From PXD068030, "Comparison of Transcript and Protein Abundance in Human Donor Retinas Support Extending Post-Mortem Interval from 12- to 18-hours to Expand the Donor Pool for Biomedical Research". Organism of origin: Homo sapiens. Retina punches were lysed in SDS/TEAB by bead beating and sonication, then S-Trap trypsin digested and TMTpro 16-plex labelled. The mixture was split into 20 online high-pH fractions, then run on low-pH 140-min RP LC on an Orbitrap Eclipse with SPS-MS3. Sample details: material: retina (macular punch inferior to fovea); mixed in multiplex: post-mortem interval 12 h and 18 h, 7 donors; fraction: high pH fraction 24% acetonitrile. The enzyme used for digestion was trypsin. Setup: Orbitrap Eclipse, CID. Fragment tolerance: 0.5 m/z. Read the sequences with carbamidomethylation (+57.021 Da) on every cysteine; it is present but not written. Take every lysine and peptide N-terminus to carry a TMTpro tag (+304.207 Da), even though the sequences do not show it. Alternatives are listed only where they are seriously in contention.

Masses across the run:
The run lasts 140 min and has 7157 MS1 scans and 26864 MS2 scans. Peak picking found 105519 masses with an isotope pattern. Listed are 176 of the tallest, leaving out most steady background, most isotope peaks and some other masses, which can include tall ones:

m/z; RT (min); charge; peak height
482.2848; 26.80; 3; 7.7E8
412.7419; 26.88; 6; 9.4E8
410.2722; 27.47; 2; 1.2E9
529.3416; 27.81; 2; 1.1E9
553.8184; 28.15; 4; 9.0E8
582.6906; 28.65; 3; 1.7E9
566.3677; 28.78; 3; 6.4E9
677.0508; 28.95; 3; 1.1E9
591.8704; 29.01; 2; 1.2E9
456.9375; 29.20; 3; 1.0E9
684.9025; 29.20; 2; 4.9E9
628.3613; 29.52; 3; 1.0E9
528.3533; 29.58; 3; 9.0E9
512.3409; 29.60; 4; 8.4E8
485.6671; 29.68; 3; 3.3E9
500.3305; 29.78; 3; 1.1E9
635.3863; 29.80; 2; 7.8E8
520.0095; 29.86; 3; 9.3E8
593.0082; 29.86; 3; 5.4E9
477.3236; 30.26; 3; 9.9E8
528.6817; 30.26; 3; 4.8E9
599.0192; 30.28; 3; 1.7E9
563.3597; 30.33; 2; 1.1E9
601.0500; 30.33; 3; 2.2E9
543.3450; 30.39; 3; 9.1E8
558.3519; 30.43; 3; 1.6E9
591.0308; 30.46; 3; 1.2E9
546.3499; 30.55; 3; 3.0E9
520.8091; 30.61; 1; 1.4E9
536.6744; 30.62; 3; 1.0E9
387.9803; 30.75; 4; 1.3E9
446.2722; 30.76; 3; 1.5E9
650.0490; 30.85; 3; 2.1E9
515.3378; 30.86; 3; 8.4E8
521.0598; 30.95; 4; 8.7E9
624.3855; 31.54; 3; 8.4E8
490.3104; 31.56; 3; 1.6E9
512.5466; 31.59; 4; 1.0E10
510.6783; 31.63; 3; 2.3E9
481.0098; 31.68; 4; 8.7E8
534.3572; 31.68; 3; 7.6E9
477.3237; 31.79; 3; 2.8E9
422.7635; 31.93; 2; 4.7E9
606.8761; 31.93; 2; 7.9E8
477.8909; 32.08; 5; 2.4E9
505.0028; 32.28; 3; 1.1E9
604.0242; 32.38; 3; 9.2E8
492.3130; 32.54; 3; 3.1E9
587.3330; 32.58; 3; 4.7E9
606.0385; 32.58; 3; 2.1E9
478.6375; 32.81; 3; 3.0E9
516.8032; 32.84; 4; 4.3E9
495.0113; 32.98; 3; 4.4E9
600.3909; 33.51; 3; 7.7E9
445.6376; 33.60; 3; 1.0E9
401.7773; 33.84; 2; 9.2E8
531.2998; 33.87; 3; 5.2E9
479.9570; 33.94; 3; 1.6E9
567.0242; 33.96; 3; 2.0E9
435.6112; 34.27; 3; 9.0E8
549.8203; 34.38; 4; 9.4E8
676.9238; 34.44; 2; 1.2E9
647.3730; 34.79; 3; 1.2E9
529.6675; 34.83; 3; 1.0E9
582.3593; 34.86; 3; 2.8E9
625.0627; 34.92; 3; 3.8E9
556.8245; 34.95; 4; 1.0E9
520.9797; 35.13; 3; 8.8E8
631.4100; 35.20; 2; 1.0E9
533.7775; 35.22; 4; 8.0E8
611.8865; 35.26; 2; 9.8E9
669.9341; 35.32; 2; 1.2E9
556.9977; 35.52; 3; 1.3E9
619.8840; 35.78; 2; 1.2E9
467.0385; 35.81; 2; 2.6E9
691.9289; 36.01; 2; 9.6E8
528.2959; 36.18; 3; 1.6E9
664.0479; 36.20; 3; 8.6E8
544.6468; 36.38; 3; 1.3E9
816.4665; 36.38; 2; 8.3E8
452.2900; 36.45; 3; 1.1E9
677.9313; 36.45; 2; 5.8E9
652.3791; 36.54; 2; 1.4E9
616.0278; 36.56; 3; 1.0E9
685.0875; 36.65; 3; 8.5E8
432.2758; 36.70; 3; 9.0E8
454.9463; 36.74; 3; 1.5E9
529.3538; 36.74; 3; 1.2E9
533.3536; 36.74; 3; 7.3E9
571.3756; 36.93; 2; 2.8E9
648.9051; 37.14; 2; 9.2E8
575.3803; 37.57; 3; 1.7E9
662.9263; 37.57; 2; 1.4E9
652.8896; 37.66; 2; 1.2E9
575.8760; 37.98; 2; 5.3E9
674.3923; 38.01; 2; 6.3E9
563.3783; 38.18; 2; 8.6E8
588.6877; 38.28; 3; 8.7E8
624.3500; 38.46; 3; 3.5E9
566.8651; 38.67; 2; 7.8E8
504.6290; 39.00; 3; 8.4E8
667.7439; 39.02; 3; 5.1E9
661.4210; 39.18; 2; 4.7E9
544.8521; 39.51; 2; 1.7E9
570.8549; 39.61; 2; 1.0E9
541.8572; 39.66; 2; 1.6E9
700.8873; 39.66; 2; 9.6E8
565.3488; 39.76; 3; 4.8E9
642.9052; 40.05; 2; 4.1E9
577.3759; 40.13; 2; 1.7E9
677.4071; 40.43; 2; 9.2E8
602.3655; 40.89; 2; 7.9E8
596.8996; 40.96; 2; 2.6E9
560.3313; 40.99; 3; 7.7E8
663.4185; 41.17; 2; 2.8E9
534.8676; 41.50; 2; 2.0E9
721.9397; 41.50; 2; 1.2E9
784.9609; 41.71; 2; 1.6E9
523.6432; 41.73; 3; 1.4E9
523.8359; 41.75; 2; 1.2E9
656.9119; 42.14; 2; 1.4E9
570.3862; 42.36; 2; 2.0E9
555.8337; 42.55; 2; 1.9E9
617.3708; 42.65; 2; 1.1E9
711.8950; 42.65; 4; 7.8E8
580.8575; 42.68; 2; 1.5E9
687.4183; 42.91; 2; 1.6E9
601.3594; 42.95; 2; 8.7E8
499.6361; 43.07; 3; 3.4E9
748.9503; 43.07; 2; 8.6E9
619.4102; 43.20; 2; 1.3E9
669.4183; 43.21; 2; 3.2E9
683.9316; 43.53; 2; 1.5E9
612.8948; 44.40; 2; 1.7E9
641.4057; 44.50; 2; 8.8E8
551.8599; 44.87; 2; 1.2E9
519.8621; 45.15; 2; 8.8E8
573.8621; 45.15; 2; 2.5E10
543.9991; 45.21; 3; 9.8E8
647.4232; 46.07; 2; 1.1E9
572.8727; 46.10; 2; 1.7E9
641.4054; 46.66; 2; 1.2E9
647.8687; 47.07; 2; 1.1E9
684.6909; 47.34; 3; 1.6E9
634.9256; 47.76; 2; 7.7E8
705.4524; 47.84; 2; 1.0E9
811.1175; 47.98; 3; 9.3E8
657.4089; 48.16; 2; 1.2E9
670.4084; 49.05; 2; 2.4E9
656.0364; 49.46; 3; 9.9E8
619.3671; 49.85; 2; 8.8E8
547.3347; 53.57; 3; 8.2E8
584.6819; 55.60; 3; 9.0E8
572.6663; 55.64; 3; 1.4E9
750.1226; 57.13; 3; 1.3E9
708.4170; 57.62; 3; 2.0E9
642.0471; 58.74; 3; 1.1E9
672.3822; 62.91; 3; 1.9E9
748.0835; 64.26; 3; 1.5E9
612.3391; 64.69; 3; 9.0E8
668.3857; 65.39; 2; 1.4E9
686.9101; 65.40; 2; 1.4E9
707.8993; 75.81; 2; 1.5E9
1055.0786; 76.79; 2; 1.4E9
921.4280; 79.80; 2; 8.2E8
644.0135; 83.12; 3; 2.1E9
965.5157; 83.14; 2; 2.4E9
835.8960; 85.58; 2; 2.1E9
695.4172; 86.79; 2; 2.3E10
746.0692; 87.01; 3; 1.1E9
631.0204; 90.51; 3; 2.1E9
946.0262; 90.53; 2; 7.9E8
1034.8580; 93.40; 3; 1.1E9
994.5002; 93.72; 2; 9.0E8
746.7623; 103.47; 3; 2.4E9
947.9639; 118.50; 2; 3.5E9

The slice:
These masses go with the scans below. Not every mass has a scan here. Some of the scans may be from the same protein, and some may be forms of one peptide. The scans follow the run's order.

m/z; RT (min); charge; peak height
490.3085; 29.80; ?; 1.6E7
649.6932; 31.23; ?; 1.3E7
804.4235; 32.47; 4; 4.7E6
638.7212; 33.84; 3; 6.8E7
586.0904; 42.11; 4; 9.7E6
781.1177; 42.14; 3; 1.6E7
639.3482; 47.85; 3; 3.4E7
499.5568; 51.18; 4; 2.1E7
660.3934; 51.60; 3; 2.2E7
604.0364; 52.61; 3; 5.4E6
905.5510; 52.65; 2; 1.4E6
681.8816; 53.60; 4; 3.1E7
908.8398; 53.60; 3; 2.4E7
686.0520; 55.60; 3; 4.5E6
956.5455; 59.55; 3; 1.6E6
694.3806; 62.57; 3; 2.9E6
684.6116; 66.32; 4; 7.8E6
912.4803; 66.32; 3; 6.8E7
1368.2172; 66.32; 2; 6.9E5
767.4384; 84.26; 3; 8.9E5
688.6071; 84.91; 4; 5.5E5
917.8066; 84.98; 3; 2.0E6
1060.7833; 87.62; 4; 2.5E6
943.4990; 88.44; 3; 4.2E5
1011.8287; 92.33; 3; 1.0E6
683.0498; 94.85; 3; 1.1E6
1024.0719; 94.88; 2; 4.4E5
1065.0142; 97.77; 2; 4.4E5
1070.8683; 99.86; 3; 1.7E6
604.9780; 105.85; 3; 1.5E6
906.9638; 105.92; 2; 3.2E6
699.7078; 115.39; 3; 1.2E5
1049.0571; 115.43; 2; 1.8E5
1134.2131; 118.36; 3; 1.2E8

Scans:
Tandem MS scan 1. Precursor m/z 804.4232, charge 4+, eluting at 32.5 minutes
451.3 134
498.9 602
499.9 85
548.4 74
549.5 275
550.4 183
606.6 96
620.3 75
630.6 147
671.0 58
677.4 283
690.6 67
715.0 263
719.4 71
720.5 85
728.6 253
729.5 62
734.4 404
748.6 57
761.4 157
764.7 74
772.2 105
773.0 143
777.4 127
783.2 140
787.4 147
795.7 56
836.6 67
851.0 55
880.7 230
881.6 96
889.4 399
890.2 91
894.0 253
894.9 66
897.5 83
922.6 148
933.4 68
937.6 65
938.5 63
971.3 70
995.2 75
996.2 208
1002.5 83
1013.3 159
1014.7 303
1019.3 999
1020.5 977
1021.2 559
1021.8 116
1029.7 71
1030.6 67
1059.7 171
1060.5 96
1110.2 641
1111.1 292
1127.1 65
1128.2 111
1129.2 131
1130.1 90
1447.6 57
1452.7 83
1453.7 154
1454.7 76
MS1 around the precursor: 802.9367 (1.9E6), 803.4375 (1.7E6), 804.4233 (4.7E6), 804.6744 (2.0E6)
Peak labels:
ion	m/z
y1+	451.3
y4++	549.5
y7++	715.0
y10++	880.7
y14++	1110.2
b4++	498.9
b6++	606.6
b7++	671.0
b8++	728.6
b9++	772.2
b10++	836.6
b11++	894.0
b12++	937.6
b14++	1059.7
b16+++	889.4
Call: SGKN(+0.98)SQEDSEDSEDKDVK
Probability correct: 95%
Other possibilities: none found

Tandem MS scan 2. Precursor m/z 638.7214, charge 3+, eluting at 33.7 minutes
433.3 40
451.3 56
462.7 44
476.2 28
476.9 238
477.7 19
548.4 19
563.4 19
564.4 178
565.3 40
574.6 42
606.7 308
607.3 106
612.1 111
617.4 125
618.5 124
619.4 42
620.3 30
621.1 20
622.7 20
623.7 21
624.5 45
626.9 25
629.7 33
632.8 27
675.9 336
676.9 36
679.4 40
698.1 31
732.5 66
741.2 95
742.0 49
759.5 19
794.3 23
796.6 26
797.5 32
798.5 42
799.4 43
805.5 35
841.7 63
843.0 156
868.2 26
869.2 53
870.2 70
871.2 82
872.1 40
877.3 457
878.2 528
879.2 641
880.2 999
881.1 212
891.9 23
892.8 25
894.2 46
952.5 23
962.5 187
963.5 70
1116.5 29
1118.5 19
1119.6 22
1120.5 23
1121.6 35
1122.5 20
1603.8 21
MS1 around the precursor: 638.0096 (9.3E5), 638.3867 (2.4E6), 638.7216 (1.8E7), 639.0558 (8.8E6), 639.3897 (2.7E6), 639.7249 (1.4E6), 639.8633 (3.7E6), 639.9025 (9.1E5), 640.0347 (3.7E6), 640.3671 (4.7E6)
Peak labels:
ion	m/z
y1+	451.3
y2+	564.4
y3+	679.4
y6+	962.5
y7++	698.1
y8++	741.2
b3+	952.5
b3++	476.9
b7++	675.9
parent-H2O+++	632.8
y2+ M+1	565.3
y6+ M+1	963.5
Call: QSKPGEDLK
Probability correct: 99%
Other possibilities: none found

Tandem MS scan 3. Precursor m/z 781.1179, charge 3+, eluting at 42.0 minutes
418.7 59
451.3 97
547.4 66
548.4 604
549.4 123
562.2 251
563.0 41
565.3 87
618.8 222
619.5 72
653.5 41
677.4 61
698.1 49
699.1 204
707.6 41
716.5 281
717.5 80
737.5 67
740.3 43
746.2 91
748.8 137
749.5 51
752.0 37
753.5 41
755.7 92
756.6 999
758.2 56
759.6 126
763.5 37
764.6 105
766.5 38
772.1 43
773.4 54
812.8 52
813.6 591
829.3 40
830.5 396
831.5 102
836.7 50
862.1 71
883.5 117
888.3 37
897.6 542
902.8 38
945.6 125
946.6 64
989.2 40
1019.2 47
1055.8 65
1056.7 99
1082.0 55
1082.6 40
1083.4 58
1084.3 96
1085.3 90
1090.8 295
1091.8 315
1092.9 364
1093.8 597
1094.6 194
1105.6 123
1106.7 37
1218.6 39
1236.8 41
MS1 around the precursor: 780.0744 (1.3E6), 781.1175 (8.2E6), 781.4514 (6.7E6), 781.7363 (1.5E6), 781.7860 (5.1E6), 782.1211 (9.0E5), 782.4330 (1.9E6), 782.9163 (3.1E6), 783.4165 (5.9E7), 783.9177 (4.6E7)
Peak labels:
ion	m/z
y1+	451.3
y2+	548.4
y3+	619.5
y4+	716.5
y5+	773.4
y6+	830.5
y7+	945.6
y8+	1105.6
y9+	1218.6
y12++	753.5
b1+	737.5
b2+	836.7
b5++	562.2
b6+	1236.8
b6++	618.8
b7++	699.1
b8++	756.6
b10++	813.6
b11++	862.1
b12++	897.6
y2+ M+1	549.4
y4+ M+1	717.5
y6+ M+1	831.5
y7+ M+1	946.6
Call: KVGTEICN(+0.98)GGPAPK
Probability correct: 99%
Other possibilities: none found

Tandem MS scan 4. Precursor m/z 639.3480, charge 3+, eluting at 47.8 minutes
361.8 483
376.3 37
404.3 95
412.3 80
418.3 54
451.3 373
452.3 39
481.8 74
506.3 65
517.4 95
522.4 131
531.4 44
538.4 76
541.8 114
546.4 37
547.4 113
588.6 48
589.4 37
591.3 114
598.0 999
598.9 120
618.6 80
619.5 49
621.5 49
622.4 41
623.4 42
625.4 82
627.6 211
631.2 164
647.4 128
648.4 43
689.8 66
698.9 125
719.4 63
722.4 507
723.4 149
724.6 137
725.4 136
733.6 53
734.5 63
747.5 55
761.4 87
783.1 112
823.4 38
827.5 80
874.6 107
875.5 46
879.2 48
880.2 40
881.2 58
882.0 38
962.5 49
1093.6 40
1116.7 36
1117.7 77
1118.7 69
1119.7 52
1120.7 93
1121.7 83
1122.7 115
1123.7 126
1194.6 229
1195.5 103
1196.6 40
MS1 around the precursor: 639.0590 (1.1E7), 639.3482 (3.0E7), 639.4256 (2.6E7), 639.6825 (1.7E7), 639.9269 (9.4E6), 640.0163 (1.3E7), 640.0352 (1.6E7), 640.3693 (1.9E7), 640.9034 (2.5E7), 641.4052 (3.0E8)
Peak labels:
ion	m/z
y1+	451.3
y2+	538.4
y3+	625.4
y4+	722.4
y4++	361.8
y5+	823.4
y5++	412.3
b1+	418.3
b4+	719.4
b6+	962.5
b6++	481.8
b7+	1093.6
b8+	1194.6
b8++	598.0
b2+ or b7++	547.4
y1+ M+1	452.3
y4+ M+1	723.4
b8+ M+1	1195.5
Call: LEATQDMTPSSK
Probability correct: 99%
Other possibilities: none found

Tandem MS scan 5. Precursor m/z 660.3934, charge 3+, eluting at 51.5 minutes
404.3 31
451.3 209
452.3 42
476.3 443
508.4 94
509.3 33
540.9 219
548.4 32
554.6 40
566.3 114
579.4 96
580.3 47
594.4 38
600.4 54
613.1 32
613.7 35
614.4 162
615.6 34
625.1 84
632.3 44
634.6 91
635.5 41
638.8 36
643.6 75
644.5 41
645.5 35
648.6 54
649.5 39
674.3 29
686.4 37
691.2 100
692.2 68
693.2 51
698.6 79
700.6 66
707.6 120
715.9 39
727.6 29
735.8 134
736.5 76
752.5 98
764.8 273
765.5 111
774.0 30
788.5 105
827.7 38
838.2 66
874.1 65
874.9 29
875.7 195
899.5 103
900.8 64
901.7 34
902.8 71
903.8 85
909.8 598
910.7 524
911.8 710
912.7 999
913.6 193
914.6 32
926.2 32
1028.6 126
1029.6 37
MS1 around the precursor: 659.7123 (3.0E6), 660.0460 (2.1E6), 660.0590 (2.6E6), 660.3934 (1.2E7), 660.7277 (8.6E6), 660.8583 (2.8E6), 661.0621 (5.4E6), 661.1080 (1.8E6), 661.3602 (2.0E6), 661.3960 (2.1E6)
Peak labels:
ion	m/z
y1+	451.3
y2+	566.3
y4+	752.5
y5+	899.5
y6+	1028.6
y8++	788.5
b1+	404.3
b3++	476.3
b4++	540.9
b5++	614.4
b7++	707.6
b8++	764.8
y2-H2O+	548.4
y1+ M+1	452.3
y6+ M+1	1029.6
Call: VKDEFSVDK
Probability correct: 99%
Other possibilities: none found

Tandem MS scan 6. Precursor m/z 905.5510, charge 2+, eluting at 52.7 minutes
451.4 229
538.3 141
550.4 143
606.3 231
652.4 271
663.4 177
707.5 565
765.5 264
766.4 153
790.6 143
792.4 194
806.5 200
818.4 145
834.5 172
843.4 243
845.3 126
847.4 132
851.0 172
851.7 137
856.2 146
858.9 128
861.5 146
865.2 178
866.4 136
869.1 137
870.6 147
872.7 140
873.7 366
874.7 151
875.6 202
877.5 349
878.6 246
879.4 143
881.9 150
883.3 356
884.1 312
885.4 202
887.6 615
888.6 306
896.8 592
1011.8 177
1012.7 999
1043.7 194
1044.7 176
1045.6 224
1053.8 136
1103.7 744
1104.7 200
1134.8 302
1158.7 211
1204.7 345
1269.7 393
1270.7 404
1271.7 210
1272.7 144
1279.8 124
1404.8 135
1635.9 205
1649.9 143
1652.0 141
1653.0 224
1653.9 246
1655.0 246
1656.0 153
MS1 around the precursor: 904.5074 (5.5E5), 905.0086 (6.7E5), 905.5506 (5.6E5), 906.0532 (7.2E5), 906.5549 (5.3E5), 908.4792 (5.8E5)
Peak labels:
ion	m/z
y1+	451.4
y2+	538.3
y3+	652.4
y4+	765.5
y5+	878.6
y7+	1103.7
y8+	1204.7
y10+	1404.8
b3+	606.3
b4+	707.5
b7+	1045.6
b8+	1158.7
y5-NH3+	861.5
parent-H2O++	896.8
y4+ M+1	766.4
y7+ M+1	1104.7
Call: TTVTPQIINSK
Probability correct: 99%
Other possibilities: none found

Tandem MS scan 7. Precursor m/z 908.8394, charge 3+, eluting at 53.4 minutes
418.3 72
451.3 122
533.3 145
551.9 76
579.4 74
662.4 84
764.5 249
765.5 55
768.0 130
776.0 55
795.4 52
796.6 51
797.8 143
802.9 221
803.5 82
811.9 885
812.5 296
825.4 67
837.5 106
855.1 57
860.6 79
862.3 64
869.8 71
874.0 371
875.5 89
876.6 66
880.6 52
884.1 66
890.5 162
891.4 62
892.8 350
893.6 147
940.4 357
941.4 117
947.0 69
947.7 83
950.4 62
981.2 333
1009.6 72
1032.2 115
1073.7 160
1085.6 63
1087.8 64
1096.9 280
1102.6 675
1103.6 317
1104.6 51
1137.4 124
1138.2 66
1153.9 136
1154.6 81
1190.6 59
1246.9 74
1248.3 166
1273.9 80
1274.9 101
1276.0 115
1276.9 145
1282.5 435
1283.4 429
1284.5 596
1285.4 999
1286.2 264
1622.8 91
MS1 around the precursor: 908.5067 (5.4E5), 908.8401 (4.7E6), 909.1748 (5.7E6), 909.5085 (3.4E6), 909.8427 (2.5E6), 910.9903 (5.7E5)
Peak labels:
ion	m/z
y1+	451.3
y2+	579.4
y4+	764.5
y7+	1102.6
y7++	551.9
y8++	768.0
y10++	892.8
y11++	950.4
y12++	1032.2
y13++	1096.9
y14++	1153.9
b1+	418.3
b2+	533.3
b3+	662.4
b4+	825.4
b5+	940.4
b7+	1190.6
b8+	1622.8
b9++	860.6
b11++	981.2
b12++	1009.6
b13++	1073.7
b14++	1137.4
y5-NH3+	875.5
y10-H2O++	884.1
b6-H2O+	1085.6
b8++ or y9++	811.9
y4+ M+1	765.5
b5+ M+1	941.4
y7+ M+1	1103.6
Call: IDEYDYSKPIQGQQK
Probability correct: 99%
Other possibilities: none found

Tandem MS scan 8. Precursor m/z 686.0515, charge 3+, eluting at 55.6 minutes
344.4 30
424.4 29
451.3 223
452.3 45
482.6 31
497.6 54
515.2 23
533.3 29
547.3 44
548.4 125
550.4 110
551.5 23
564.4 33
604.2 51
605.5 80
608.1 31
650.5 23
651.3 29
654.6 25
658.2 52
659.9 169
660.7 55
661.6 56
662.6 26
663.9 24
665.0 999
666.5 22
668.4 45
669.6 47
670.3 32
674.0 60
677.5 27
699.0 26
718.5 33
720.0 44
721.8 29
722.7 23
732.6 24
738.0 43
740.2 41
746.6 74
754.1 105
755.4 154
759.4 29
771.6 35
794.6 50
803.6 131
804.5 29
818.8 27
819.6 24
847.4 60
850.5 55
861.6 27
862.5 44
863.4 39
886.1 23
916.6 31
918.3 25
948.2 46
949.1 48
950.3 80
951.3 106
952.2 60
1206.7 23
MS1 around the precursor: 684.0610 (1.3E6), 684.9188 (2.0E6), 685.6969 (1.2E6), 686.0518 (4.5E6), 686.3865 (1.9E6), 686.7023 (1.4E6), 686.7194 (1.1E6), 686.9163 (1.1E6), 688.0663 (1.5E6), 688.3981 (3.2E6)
Peak labels:
ion	m/z
y1+	451.3
y2+	550.4
y4+	850.5
y7++	605.5
b5+	847.4
b8+	1206.7
b10++	754.1
b11++	803.6
y1+ M+1	452.3
y2+ M+1	551.5
Call: DIAQDM(+15.99)VLYHVK
Probability correct: 99%
Other possibilities: none found

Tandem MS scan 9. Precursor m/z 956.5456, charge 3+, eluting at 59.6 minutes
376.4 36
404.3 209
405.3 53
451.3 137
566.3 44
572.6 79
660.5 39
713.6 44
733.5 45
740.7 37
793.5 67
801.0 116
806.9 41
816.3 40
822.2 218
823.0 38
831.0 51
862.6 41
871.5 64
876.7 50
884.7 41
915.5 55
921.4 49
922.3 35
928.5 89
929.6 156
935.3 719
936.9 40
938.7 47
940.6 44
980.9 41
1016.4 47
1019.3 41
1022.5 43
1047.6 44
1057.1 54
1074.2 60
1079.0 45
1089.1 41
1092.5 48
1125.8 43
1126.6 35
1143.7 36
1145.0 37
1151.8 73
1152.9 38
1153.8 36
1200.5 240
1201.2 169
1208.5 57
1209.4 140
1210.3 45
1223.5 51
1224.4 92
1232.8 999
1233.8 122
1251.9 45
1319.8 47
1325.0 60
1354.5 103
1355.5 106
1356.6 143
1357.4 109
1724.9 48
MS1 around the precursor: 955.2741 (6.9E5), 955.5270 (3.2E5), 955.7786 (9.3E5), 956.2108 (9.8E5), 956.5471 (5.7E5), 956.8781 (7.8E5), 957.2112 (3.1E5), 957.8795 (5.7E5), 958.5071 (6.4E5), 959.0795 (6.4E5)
Peak labels:
ion	m/z
y1+	451.3
y2+	566.3
y4+	793.5
y5+	940.6
y13+	1724.9
y14++	1079.0
y17++	1232.8
y17+++	822.2
b1+	404.3
b5+	1143.7
b5++	572.6
b11++	871.5
b16++	1151.8
b17++	1209.4
y6-NH3+	1022.5
b5-H2O+	1125.8
a1+	376.4
b17-H2O++ or b17-NH3++	1200.5
b1+ M+1	405.3
Call: VPPIKPN(+0.98)AGEESVM(+15.99)NLDK
Probability correct: 70%
Other possibilities: VPPIKPNAGEESVM(+15.99)NLDK at M+1, probability 20%
Either deamidation, or the instrument picked a heavier isotope.

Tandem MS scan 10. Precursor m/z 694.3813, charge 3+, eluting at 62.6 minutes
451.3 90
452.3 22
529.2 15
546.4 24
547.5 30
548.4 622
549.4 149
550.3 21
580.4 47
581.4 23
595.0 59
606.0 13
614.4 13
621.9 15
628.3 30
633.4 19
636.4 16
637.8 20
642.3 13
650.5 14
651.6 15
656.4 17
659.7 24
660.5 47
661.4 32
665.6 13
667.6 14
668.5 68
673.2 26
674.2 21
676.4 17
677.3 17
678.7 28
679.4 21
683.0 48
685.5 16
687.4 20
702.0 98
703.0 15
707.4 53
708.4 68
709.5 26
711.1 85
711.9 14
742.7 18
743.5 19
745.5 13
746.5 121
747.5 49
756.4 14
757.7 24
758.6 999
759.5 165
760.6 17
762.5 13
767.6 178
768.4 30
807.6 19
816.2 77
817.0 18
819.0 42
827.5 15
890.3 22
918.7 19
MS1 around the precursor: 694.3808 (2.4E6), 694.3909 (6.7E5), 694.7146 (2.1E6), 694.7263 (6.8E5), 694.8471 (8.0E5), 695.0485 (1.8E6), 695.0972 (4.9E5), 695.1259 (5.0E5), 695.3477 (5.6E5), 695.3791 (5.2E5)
Peak labels:
ion	m/z
y1+	451.3
y2+	548.4
y7++	547.5
b4+	707.4
b11++	711.1
b12++	767.6
b11-H2O++	702.0
b12-H2O++	758.6
y1+ M+1	452.3
y2+ M+1	549.4
Call: MAEAPPSEAMTLPK
Probability correct: 99%
Other possibilities: none found

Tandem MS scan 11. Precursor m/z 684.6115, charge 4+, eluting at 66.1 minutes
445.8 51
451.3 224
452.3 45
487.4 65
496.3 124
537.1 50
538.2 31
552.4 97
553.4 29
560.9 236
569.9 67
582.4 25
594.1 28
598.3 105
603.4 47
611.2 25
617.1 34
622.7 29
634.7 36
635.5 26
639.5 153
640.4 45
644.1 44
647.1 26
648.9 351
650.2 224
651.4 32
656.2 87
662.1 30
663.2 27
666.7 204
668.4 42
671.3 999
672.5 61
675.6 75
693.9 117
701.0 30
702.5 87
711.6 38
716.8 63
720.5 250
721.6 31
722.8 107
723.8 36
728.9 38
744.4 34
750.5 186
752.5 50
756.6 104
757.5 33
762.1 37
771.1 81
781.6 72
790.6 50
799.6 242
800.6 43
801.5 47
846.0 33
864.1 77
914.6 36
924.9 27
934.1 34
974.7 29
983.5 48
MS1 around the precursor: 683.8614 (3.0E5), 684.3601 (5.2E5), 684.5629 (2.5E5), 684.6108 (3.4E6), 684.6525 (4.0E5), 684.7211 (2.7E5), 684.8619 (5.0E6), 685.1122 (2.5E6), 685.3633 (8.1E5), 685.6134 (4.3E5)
Peak labels:
ion	m/z
y1+	451.3
y2+	552.4
y3+	639.5
y4+	752.5
y12++	771.1
y13++	799.6
b10++	598.3
b11++	648.9
b5-H2O+	702.5
y11++ or b5+	720.5
y1+ M+1	452.3
y2+ M+1	553.4
y3+ M+1	640.4
Call: AASADSTTEGTPADGFTVLSTK
Probability correct: 90%
Other possibilities: none found

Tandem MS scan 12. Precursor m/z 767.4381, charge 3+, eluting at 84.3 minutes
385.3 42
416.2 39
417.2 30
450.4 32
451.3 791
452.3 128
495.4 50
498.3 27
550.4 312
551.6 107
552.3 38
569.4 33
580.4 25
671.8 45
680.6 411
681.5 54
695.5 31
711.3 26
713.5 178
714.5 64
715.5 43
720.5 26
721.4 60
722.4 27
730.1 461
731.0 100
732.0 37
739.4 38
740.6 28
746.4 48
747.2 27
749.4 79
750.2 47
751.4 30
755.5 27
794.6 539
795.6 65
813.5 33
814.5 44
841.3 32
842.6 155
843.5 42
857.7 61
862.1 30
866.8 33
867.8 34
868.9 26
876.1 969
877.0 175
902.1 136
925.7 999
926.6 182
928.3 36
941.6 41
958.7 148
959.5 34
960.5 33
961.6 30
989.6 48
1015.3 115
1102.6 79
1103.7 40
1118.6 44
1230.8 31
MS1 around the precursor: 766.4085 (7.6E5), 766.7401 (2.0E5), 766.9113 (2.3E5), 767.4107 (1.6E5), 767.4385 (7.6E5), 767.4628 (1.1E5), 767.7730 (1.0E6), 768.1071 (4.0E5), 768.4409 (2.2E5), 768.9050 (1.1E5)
Peak labels:
ion	m/z
y1+	451.3
y2+	550.4
y3+	713.5
y4+	842.6
y5+	941.6
b8+	989.6
b8++	495.4
b9+	1102.6
b10+	1230.8
b11++	680.6
b12++	730.1
b13++	794.6
b14++	876.1
b15++	925.7
y1+ M+1	452.3
y2+ M+1	551.6
y3+ M+1	714.5
y4+ M+1	843.5
b9+ M+1	1103.7
Call: AGAASLDVIQEVEYVK
Probability correct: 99%
Other possibilities: none found

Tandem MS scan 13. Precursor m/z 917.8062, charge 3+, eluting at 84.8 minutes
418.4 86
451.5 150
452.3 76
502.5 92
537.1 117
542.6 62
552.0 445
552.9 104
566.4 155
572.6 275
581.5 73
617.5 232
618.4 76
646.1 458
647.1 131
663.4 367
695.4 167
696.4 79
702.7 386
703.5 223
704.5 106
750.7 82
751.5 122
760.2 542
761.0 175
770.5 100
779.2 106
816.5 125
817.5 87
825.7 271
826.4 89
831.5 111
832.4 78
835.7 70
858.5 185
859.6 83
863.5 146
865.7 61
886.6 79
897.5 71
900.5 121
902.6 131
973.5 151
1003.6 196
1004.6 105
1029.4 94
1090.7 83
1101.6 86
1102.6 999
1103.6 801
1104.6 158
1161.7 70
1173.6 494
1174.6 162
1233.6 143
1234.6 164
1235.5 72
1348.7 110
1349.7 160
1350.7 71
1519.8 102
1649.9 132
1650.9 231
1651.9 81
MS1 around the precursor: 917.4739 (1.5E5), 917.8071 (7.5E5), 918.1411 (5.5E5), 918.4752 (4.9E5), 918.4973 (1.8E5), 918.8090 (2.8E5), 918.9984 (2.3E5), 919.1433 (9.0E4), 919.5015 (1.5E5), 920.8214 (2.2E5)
Peak labels:
ion	m/z
y1+	451.5
y2+	566.4
y3+	695.4
y4+	858.5
y6+	1102.6
y6++	552.0
y7+	1233.6
y7++	617.5
y8+	1348.7
b1+	418.4
b7+	902.6
b8+	1003.6
b8++	502.5
b9+	1090.7
b10+	1161.7
b10++	581.5
b11++	646.1
b12++	702.7
b13++	760.2
b14+	1649.9
b14++	825.7
b17++	1029.4
b10-H2O++	572.6
b14-H2O++	816.5
b6+ or y11++	831.5
y3+ M+1	696.4
y4+ M+1	859.6
b8+ M+1	1004.6
y6+ M+1	1103.6
Call: IEGVGAATSAELDMPFYEDK
Probability correct: 99%
Other possibilities: none found

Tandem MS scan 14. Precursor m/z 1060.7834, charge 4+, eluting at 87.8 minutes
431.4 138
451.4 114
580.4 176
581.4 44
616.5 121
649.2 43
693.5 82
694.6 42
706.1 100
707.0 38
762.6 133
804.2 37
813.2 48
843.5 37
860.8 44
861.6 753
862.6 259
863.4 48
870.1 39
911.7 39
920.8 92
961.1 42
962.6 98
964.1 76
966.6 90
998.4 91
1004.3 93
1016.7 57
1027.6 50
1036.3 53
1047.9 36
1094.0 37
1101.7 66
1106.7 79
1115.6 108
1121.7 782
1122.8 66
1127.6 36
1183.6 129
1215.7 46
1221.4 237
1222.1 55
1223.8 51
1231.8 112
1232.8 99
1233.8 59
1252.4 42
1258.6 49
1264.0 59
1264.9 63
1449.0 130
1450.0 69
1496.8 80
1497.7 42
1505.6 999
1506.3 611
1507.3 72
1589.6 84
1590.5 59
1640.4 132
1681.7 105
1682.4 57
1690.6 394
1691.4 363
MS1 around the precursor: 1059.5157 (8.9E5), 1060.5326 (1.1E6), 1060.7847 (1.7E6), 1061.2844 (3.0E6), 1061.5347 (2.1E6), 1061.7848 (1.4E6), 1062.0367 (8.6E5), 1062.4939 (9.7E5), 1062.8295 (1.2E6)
Peak labels:
ion	m/z
y1+	451.4
y2+	580.4
y3+	693.5
y5+	861.6
y5++	431.4
y6+	962.6
y9+	1231.8
y9++	616.5
b11++	706.1
b12++	762.6
b13++	813.2
b15++	920.8
b16++	964.1
b18++	1036.3
b19++	1101.7
b21++	1223.8
b22++	1252.4
b25++	1449.0
b26++	1505.6
b28++	1589.6
b30++	1690.6
y5-H2O+	843.5
y2+ M+1	581.4
y3+ M+1	694.6
y5+ M+1	862.6
y9+ M+1	1232.8
Call: GHDLSPLASDILTNTSGSMDEGDDYLPATTPALEK
Probability correct: 99%
Other possibilities: none found

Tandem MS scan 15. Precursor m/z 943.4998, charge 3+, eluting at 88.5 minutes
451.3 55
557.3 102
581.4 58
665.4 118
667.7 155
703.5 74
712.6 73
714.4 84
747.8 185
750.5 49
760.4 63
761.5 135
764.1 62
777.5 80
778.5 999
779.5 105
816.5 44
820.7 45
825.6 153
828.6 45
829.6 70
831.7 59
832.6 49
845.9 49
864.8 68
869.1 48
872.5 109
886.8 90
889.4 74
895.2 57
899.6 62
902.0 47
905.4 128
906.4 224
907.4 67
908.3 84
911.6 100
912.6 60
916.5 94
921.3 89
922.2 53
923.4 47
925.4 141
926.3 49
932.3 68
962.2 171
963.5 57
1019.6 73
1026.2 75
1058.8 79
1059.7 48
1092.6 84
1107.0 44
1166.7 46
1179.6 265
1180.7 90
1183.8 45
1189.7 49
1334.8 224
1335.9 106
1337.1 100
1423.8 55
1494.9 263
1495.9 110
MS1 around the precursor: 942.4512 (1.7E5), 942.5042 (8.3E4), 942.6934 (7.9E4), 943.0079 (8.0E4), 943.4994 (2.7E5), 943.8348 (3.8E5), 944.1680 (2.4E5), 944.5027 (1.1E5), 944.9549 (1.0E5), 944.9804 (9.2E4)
Peak labels:
ion	m/z
y1+	451.3
y4+	778.5
y5+	906.4
y6+	1019.6
y7+	1166.7
y9+	1334.8
y12++	825.6
y13++	869.1
b4+	761.5
b7+	1092.6
b8+	1179.6
b10+	1423.8
b10++	712.6
b11+	1494.9
b11++	747.8
b14++	905.4
b15++	962.2
b19++	1189.7
y4-H2O+	760.4
y12-H2O++	816.5
y4+ M+1	779.5
y5+ M+1	907.4
b8+ M+1	1180.7
y9+ M+1	1335.9
b11+ M+1	1495.9
Call: N(+0.98)EIVTETSPFAPAFLQPDDK
Probability correct: 90%
Other possibilities: none found

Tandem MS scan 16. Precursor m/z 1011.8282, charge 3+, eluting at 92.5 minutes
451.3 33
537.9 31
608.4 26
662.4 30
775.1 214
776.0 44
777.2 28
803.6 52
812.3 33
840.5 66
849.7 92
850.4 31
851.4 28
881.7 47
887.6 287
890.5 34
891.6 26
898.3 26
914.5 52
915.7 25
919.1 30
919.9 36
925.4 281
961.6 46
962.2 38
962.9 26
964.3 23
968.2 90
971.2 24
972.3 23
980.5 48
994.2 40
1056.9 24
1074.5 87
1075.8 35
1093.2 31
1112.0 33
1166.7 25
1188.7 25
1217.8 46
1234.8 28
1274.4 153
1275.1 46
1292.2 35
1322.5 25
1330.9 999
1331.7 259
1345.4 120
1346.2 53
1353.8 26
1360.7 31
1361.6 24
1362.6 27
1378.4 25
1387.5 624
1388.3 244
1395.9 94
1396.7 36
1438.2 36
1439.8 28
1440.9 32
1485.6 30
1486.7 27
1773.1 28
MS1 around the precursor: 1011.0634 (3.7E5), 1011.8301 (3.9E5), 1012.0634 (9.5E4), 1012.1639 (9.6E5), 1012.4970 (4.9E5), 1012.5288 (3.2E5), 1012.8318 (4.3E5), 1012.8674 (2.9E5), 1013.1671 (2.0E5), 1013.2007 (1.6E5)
Peak labels:
ion	m/z
y10+	1166.7
y13+	1485.6
y16++	980.5
b6+	890.5
b7+	961.6
b8+	1074.5
b9+	1234.8
b10+	1362.6
b11++	775.1
b12++	803.6
b20++	1274.4
b21++	1330.9
b22++	1387.5
b14-H2O++	925.4
y13+ M+1	1486.7
Call: ETGANLAICQWGFDDEANHLLLQN
Probability correct: 99%
Other possibilities: none found

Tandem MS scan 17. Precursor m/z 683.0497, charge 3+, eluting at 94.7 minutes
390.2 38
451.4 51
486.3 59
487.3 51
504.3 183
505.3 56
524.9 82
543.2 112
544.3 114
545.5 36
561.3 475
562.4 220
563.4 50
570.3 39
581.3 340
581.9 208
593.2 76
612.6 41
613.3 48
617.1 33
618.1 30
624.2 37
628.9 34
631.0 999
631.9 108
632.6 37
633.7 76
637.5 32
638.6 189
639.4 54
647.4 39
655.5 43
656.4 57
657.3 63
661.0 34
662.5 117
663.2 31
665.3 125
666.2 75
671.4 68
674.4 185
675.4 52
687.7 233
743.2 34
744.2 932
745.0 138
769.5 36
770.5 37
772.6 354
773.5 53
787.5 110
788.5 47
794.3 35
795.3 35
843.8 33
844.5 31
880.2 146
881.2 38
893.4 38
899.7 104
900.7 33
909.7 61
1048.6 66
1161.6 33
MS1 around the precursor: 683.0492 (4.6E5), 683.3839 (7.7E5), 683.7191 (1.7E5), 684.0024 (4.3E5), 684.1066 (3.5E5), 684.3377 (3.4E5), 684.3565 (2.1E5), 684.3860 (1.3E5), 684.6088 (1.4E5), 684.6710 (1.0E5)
Peak labels:
ion	m/z
y4+	390.2
y5+	504.3
y6+	561.3
y7+	674.4
y8+	787.5
b7+	1048.6
b7++	524.9
b8+	1161.6
b8++	581.3
b9++	631.0
b10++	687.7
b11++	744.2
b12++	772.6
b14++	880.2
y5-H2O+	486.3
y6-H2O+	543.2
y7-H2O+	656.4
y8-H2O+	769.5
y8-NH3+	770.5
b15-H2O++	899.7
y6-NH3+ or b3-H2O+	544.3
y5+ M+1	505.3
y8+ M+1	788.5
Call: LGSLEEDLVLIGNTGGR
Probability correct: 99%
Other possibilities: none found

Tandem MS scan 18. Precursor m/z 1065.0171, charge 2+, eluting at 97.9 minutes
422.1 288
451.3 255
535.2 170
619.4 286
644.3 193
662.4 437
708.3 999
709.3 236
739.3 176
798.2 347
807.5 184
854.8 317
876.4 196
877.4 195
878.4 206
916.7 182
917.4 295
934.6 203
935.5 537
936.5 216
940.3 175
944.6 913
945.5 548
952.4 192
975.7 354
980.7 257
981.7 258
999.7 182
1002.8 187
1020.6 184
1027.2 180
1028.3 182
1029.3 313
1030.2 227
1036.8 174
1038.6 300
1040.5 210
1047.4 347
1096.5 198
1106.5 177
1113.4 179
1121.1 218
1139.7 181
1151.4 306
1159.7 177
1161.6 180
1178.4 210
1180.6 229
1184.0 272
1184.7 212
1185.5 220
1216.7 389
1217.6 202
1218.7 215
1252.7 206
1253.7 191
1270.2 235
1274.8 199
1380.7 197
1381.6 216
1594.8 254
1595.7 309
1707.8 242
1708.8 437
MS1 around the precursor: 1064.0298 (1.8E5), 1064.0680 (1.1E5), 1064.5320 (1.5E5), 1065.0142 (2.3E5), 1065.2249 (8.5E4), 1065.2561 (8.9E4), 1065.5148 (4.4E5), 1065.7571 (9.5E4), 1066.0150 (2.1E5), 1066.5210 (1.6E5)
Peak labels:
ion	m/z
y3+	422.1
y4+	535.2
y9+	1185.5
b3+	619.4
b6+	944.6
b9+	1380.7
b11+	1594.8
b12+	1707.8
b7-NH3+	1040.5
b6+ M+1	945.5
b11+ M+1	1595.7
Call: LSNPLDICYDVLCEN
Probability correct: 65%
Other possibilities: anything else, probability 35%

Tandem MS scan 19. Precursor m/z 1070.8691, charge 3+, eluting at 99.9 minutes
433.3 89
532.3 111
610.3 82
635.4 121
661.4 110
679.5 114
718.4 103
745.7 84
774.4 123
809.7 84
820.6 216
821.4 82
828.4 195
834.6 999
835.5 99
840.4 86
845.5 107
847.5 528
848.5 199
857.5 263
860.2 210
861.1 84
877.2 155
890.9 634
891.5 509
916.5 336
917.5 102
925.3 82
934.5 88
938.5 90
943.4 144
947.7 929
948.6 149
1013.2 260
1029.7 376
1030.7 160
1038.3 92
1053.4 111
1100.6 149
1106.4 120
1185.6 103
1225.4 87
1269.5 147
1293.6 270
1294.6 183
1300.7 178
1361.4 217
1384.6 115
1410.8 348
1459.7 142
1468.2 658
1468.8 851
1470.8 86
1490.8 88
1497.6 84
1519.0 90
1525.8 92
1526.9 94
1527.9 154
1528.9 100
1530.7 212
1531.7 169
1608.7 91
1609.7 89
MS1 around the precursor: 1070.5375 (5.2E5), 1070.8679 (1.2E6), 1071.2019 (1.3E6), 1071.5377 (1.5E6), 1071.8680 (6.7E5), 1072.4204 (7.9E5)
Peak labels:
ion	m/z
y7+	828.4
y8+	943.4
y9+	1106.4
y10+	1269.5
y10++	635.4
y11+	1384.6
y12+	1497.6
b3+	661.4
b4+	774.4
b5+	845.5
b6+	916.5
b7+	1029.7
b8+	1100.6
b11+	1470.8
b13++	857.5
b16++	1053.4
b21++	1361.4
b22++	1410.8
b23++	1468.2
b24++	1519.0
y8-H2O+	925.3
b6+ M+1	917.5
b7+ M+1	1030.7
Call: VEQIAAIAQELNELDYYDSHNVN(+0.98)TR
Probability correct: 75%
Other possibilities: VEQIAAIAQELNELDYYDSHN(+0.98)VNTR, probability 15%
The site of the modification is ambiguous.

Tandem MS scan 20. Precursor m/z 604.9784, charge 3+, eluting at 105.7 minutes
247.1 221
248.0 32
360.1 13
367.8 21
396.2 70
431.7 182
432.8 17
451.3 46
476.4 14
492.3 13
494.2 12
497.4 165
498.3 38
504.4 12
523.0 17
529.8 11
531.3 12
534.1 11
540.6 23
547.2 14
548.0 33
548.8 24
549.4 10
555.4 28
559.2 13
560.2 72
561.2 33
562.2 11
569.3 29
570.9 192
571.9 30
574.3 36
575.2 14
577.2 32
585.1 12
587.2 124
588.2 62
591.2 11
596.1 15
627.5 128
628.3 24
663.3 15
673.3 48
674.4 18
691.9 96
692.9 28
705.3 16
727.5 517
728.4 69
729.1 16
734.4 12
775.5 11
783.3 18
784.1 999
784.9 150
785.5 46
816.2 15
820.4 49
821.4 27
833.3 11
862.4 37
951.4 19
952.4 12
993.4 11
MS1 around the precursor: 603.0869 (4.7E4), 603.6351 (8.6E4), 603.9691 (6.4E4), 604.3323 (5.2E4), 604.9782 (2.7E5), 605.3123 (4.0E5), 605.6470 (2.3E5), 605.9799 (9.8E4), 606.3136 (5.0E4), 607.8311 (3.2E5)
Peak labels:
ion	m/z
y2+	247.1
y5+	560.2
y6+	673.3
y7+	820.4
b7+	862.4
b7++	431.7
b8++	497.4
b9++	570.9
b10++	627.5
b11++	691.9
b12++	727.5
b13++	784.1
b3-H2O+	574.3
y5+ M+1	561.2
b3-H2O+ M+1	575.2
y6+ M+1	674.4
y7+ M+1	821.4
Call: GTEAAGAMFLEAIPM
Probability correct: 90%
Other possibilities: none found

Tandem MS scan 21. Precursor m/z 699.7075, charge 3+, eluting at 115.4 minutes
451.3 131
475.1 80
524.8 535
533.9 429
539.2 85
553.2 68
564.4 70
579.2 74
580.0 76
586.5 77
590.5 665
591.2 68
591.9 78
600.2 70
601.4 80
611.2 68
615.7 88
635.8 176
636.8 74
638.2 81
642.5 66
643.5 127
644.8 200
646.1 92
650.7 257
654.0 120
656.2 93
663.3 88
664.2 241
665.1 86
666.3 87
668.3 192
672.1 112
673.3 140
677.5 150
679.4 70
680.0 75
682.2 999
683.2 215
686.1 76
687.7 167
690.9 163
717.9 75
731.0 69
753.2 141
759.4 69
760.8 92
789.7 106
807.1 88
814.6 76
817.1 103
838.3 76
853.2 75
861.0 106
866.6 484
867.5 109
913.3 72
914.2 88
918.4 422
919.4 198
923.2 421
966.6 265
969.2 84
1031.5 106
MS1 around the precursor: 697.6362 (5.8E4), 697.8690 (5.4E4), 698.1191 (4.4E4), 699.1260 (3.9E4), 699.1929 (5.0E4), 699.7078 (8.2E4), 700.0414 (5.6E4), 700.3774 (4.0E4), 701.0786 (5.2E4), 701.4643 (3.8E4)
Peak labels:
ion	m/z
y9+	918.4
y10+	1031.5
b2+	539.2
b3+	668.3
b7++	533.9
b8++	590.5
b11++	731.0
b13++	817.1
b14++	866.6
b15++	923.2
b16++	966.6
b15-H2O++	914.2
y9+ M+1	919.4
Call: AYEPDSVLPLADGVLSF
Probability correct: 90%
Other possibilities: none found

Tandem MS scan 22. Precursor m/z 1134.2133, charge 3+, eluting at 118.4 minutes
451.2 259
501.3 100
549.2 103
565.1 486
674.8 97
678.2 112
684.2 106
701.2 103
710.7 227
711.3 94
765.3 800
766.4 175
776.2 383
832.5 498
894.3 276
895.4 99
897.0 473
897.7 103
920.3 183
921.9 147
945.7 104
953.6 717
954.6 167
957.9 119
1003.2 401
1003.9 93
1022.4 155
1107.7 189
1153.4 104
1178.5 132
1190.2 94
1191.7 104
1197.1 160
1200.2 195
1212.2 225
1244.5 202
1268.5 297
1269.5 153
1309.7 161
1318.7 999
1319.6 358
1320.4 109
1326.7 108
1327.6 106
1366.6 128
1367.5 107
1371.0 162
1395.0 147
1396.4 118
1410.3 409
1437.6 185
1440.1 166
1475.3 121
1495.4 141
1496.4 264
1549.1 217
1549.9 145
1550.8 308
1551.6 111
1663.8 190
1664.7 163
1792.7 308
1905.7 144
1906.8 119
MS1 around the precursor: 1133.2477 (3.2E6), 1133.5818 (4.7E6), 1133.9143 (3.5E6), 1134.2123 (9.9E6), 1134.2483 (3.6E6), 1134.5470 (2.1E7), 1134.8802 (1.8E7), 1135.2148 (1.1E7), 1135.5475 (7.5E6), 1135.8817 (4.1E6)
Peak labels:
ion	m/z
y3+	451.2
y4+	565.1
y5+	678.2
y6+	765.3
y7+	894.3
y8+	1022.4
y9+	1153.4
y10+	1268.5
y11+	1396.4
y12+	1495.4
b5+	920.3
b7+	1178.5
b9+	1366.6
b10+	1437.6
b11+	1550.8
b11++	776.2
b12+	1663.8
b12++	832.5
b13+	1792.7
b13++	897.0
b14+	1905.7
b14++	953.6
b15++	1003.2
b18++	1190.2
b20++	1318.7
b24++	1549.1
b20-H2O++	1309.7
y6+ M+1	766.4
y7+ M+1	895.4
y10+ M+1	1269.5
b9+ M+1	1367.5
b11+ M+1	1551.6
b12+ M+1	1664.7
b14+ M+1	1906.8
Call: DLCQVEESTALLELVQDMQESINM(+15.99)ER
Probability correct: 99%
Other possibilities: none found

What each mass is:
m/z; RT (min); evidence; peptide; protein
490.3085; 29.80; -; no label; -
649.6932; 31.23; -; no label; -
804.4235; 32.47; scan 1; SGKN(+0.98)SQEDSEDSEDKDVK; NUCKS1
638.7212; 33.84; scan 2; QSKPGEDLK; MAP2
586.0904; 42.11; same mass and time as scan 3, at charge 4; KVGTEICN(+0.98)GGPAPK; PDE6B
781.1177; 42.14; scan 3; KVGTEICN(+0.98)GGPAPK; PDE6B
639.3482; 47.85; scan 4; LEATQDMTPSSK; MAP2
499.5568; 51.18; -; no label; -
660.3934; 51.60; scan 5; VKDEFSVDK; MAP2
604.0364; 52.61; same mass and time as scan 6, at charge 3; TTVTPQIINSK; ACTN4
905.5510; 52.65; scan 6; TTVTPQIINSK; ACTN4
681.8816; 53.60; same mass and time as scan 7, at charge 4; IDEYDYSKPIQGQQK; SDHA
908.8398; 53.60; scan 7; IDEYDYSKPIQGQQK; SDHA
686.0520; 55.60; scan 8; DIAQDM(+15.99)VLYHVK; PDE6B
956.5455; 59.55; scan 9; VPPIKPN(+0.98)AGEESVM(+15.99)NLDK (uncertain); SDHA
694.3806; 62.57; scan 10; MAEAPPSEAMTLPK; MAP2
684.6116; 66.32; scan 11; AASADSTTEGTPADGFTVLSTK; MACROH2A1
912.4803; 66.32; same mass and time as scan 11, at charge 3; AASADSTTEGTPADGFTVLSTK; MACROH2A1
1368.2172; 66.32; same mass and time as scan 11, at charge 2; AASADSTTEGTPADGFTVLSTK; MACROH2A1
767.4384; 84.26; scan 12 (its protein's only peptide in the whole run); AGAASLDVIQEVEYVK; DDX41 (rests on one peptide)
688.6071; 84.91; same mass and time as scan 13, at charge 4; IEGVGAATSAELDMPFYEDK; MAP2
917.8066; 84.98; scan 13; IEGVGAATSAELDMPFYEDK; MAP2
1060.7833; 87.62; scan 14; GHDLSPLASDILTNTSGSMDEGDDYLPATTPALEK; MAP2
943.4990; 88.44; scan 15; N(+0.98)EIVTETSPFAPAFLQPDDK; MAP2
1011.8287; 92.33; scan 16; ETGANLAICQWGFDDEANHLLLQN; CCT5
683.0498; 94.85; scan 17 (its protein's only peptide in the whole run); LGSLEEDLVLIGNTGGR; TENM1 (rests on one peptide)
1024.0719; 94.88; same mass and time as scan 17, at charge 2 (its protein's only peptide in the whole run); LGSLEEDLVLIGNTGGR; TENM1 (rests on one peptide)
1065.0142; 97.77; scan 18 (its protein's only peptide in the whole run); LSNPLDICYDVLCEN (uncertain); WDR11, if the peptide is right (rests on one peptide)
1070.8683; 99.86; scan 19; VEQIAAIAQELNELDYYDSHNVN(+0.98)TR (site uncertain); ACTN4
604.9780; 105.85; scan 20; GTEAAGAMFLEAIPM; SERPINA1
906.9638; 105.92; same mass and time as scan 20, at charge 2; GTEAAGAMFLEAIPM; SERPINA1
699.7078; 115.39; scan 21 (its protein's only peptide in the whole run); AYEPDSVLPLADGVLSF; MAST1 (rests on one peptide)
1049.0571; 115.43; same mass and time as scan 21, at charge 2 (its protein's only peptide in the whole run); AYEPDSVLPLADGVLSF; MAST1 (rests on one peptide)
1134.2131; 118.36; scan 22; DLCQVEESTALLELVQDMQESINM(+15.99)ER; PDE6B

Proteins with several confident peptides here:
- Scans 2, 4, 5, 10, 13, 14 and 15: 7 peptides of Microtubule-associated protein 2 (MAP2, P11137). These scans cover residues 185-193, 331-350, 379-392, 547-566, 721-755, 925-933 and 1072-1083 of its 1827 residues.
- Scans 3, 8 and 22: 3 peptides of Rod cGMP-specific 3',5'-cyclic phosphodiesterase subunit beta (PDE6B, P35913). These scans cover residues 49-74, 446-457 and 834-847 of its 854 residues.
- Scans 6 and 19: 2 peptides of Alpha-actinin-4 (ACTN4, O43707). These scans cover residues 470-494 and 612-622 of its 911 residues.
- Scans 7 and 9: 2 peptides of Succinate dehydrogenase [ubiquinone] flavoprotein subunit, mitochondrial (SDHA, P31040). These scans cover residues 481-498 and 601-615 of its 664 residues.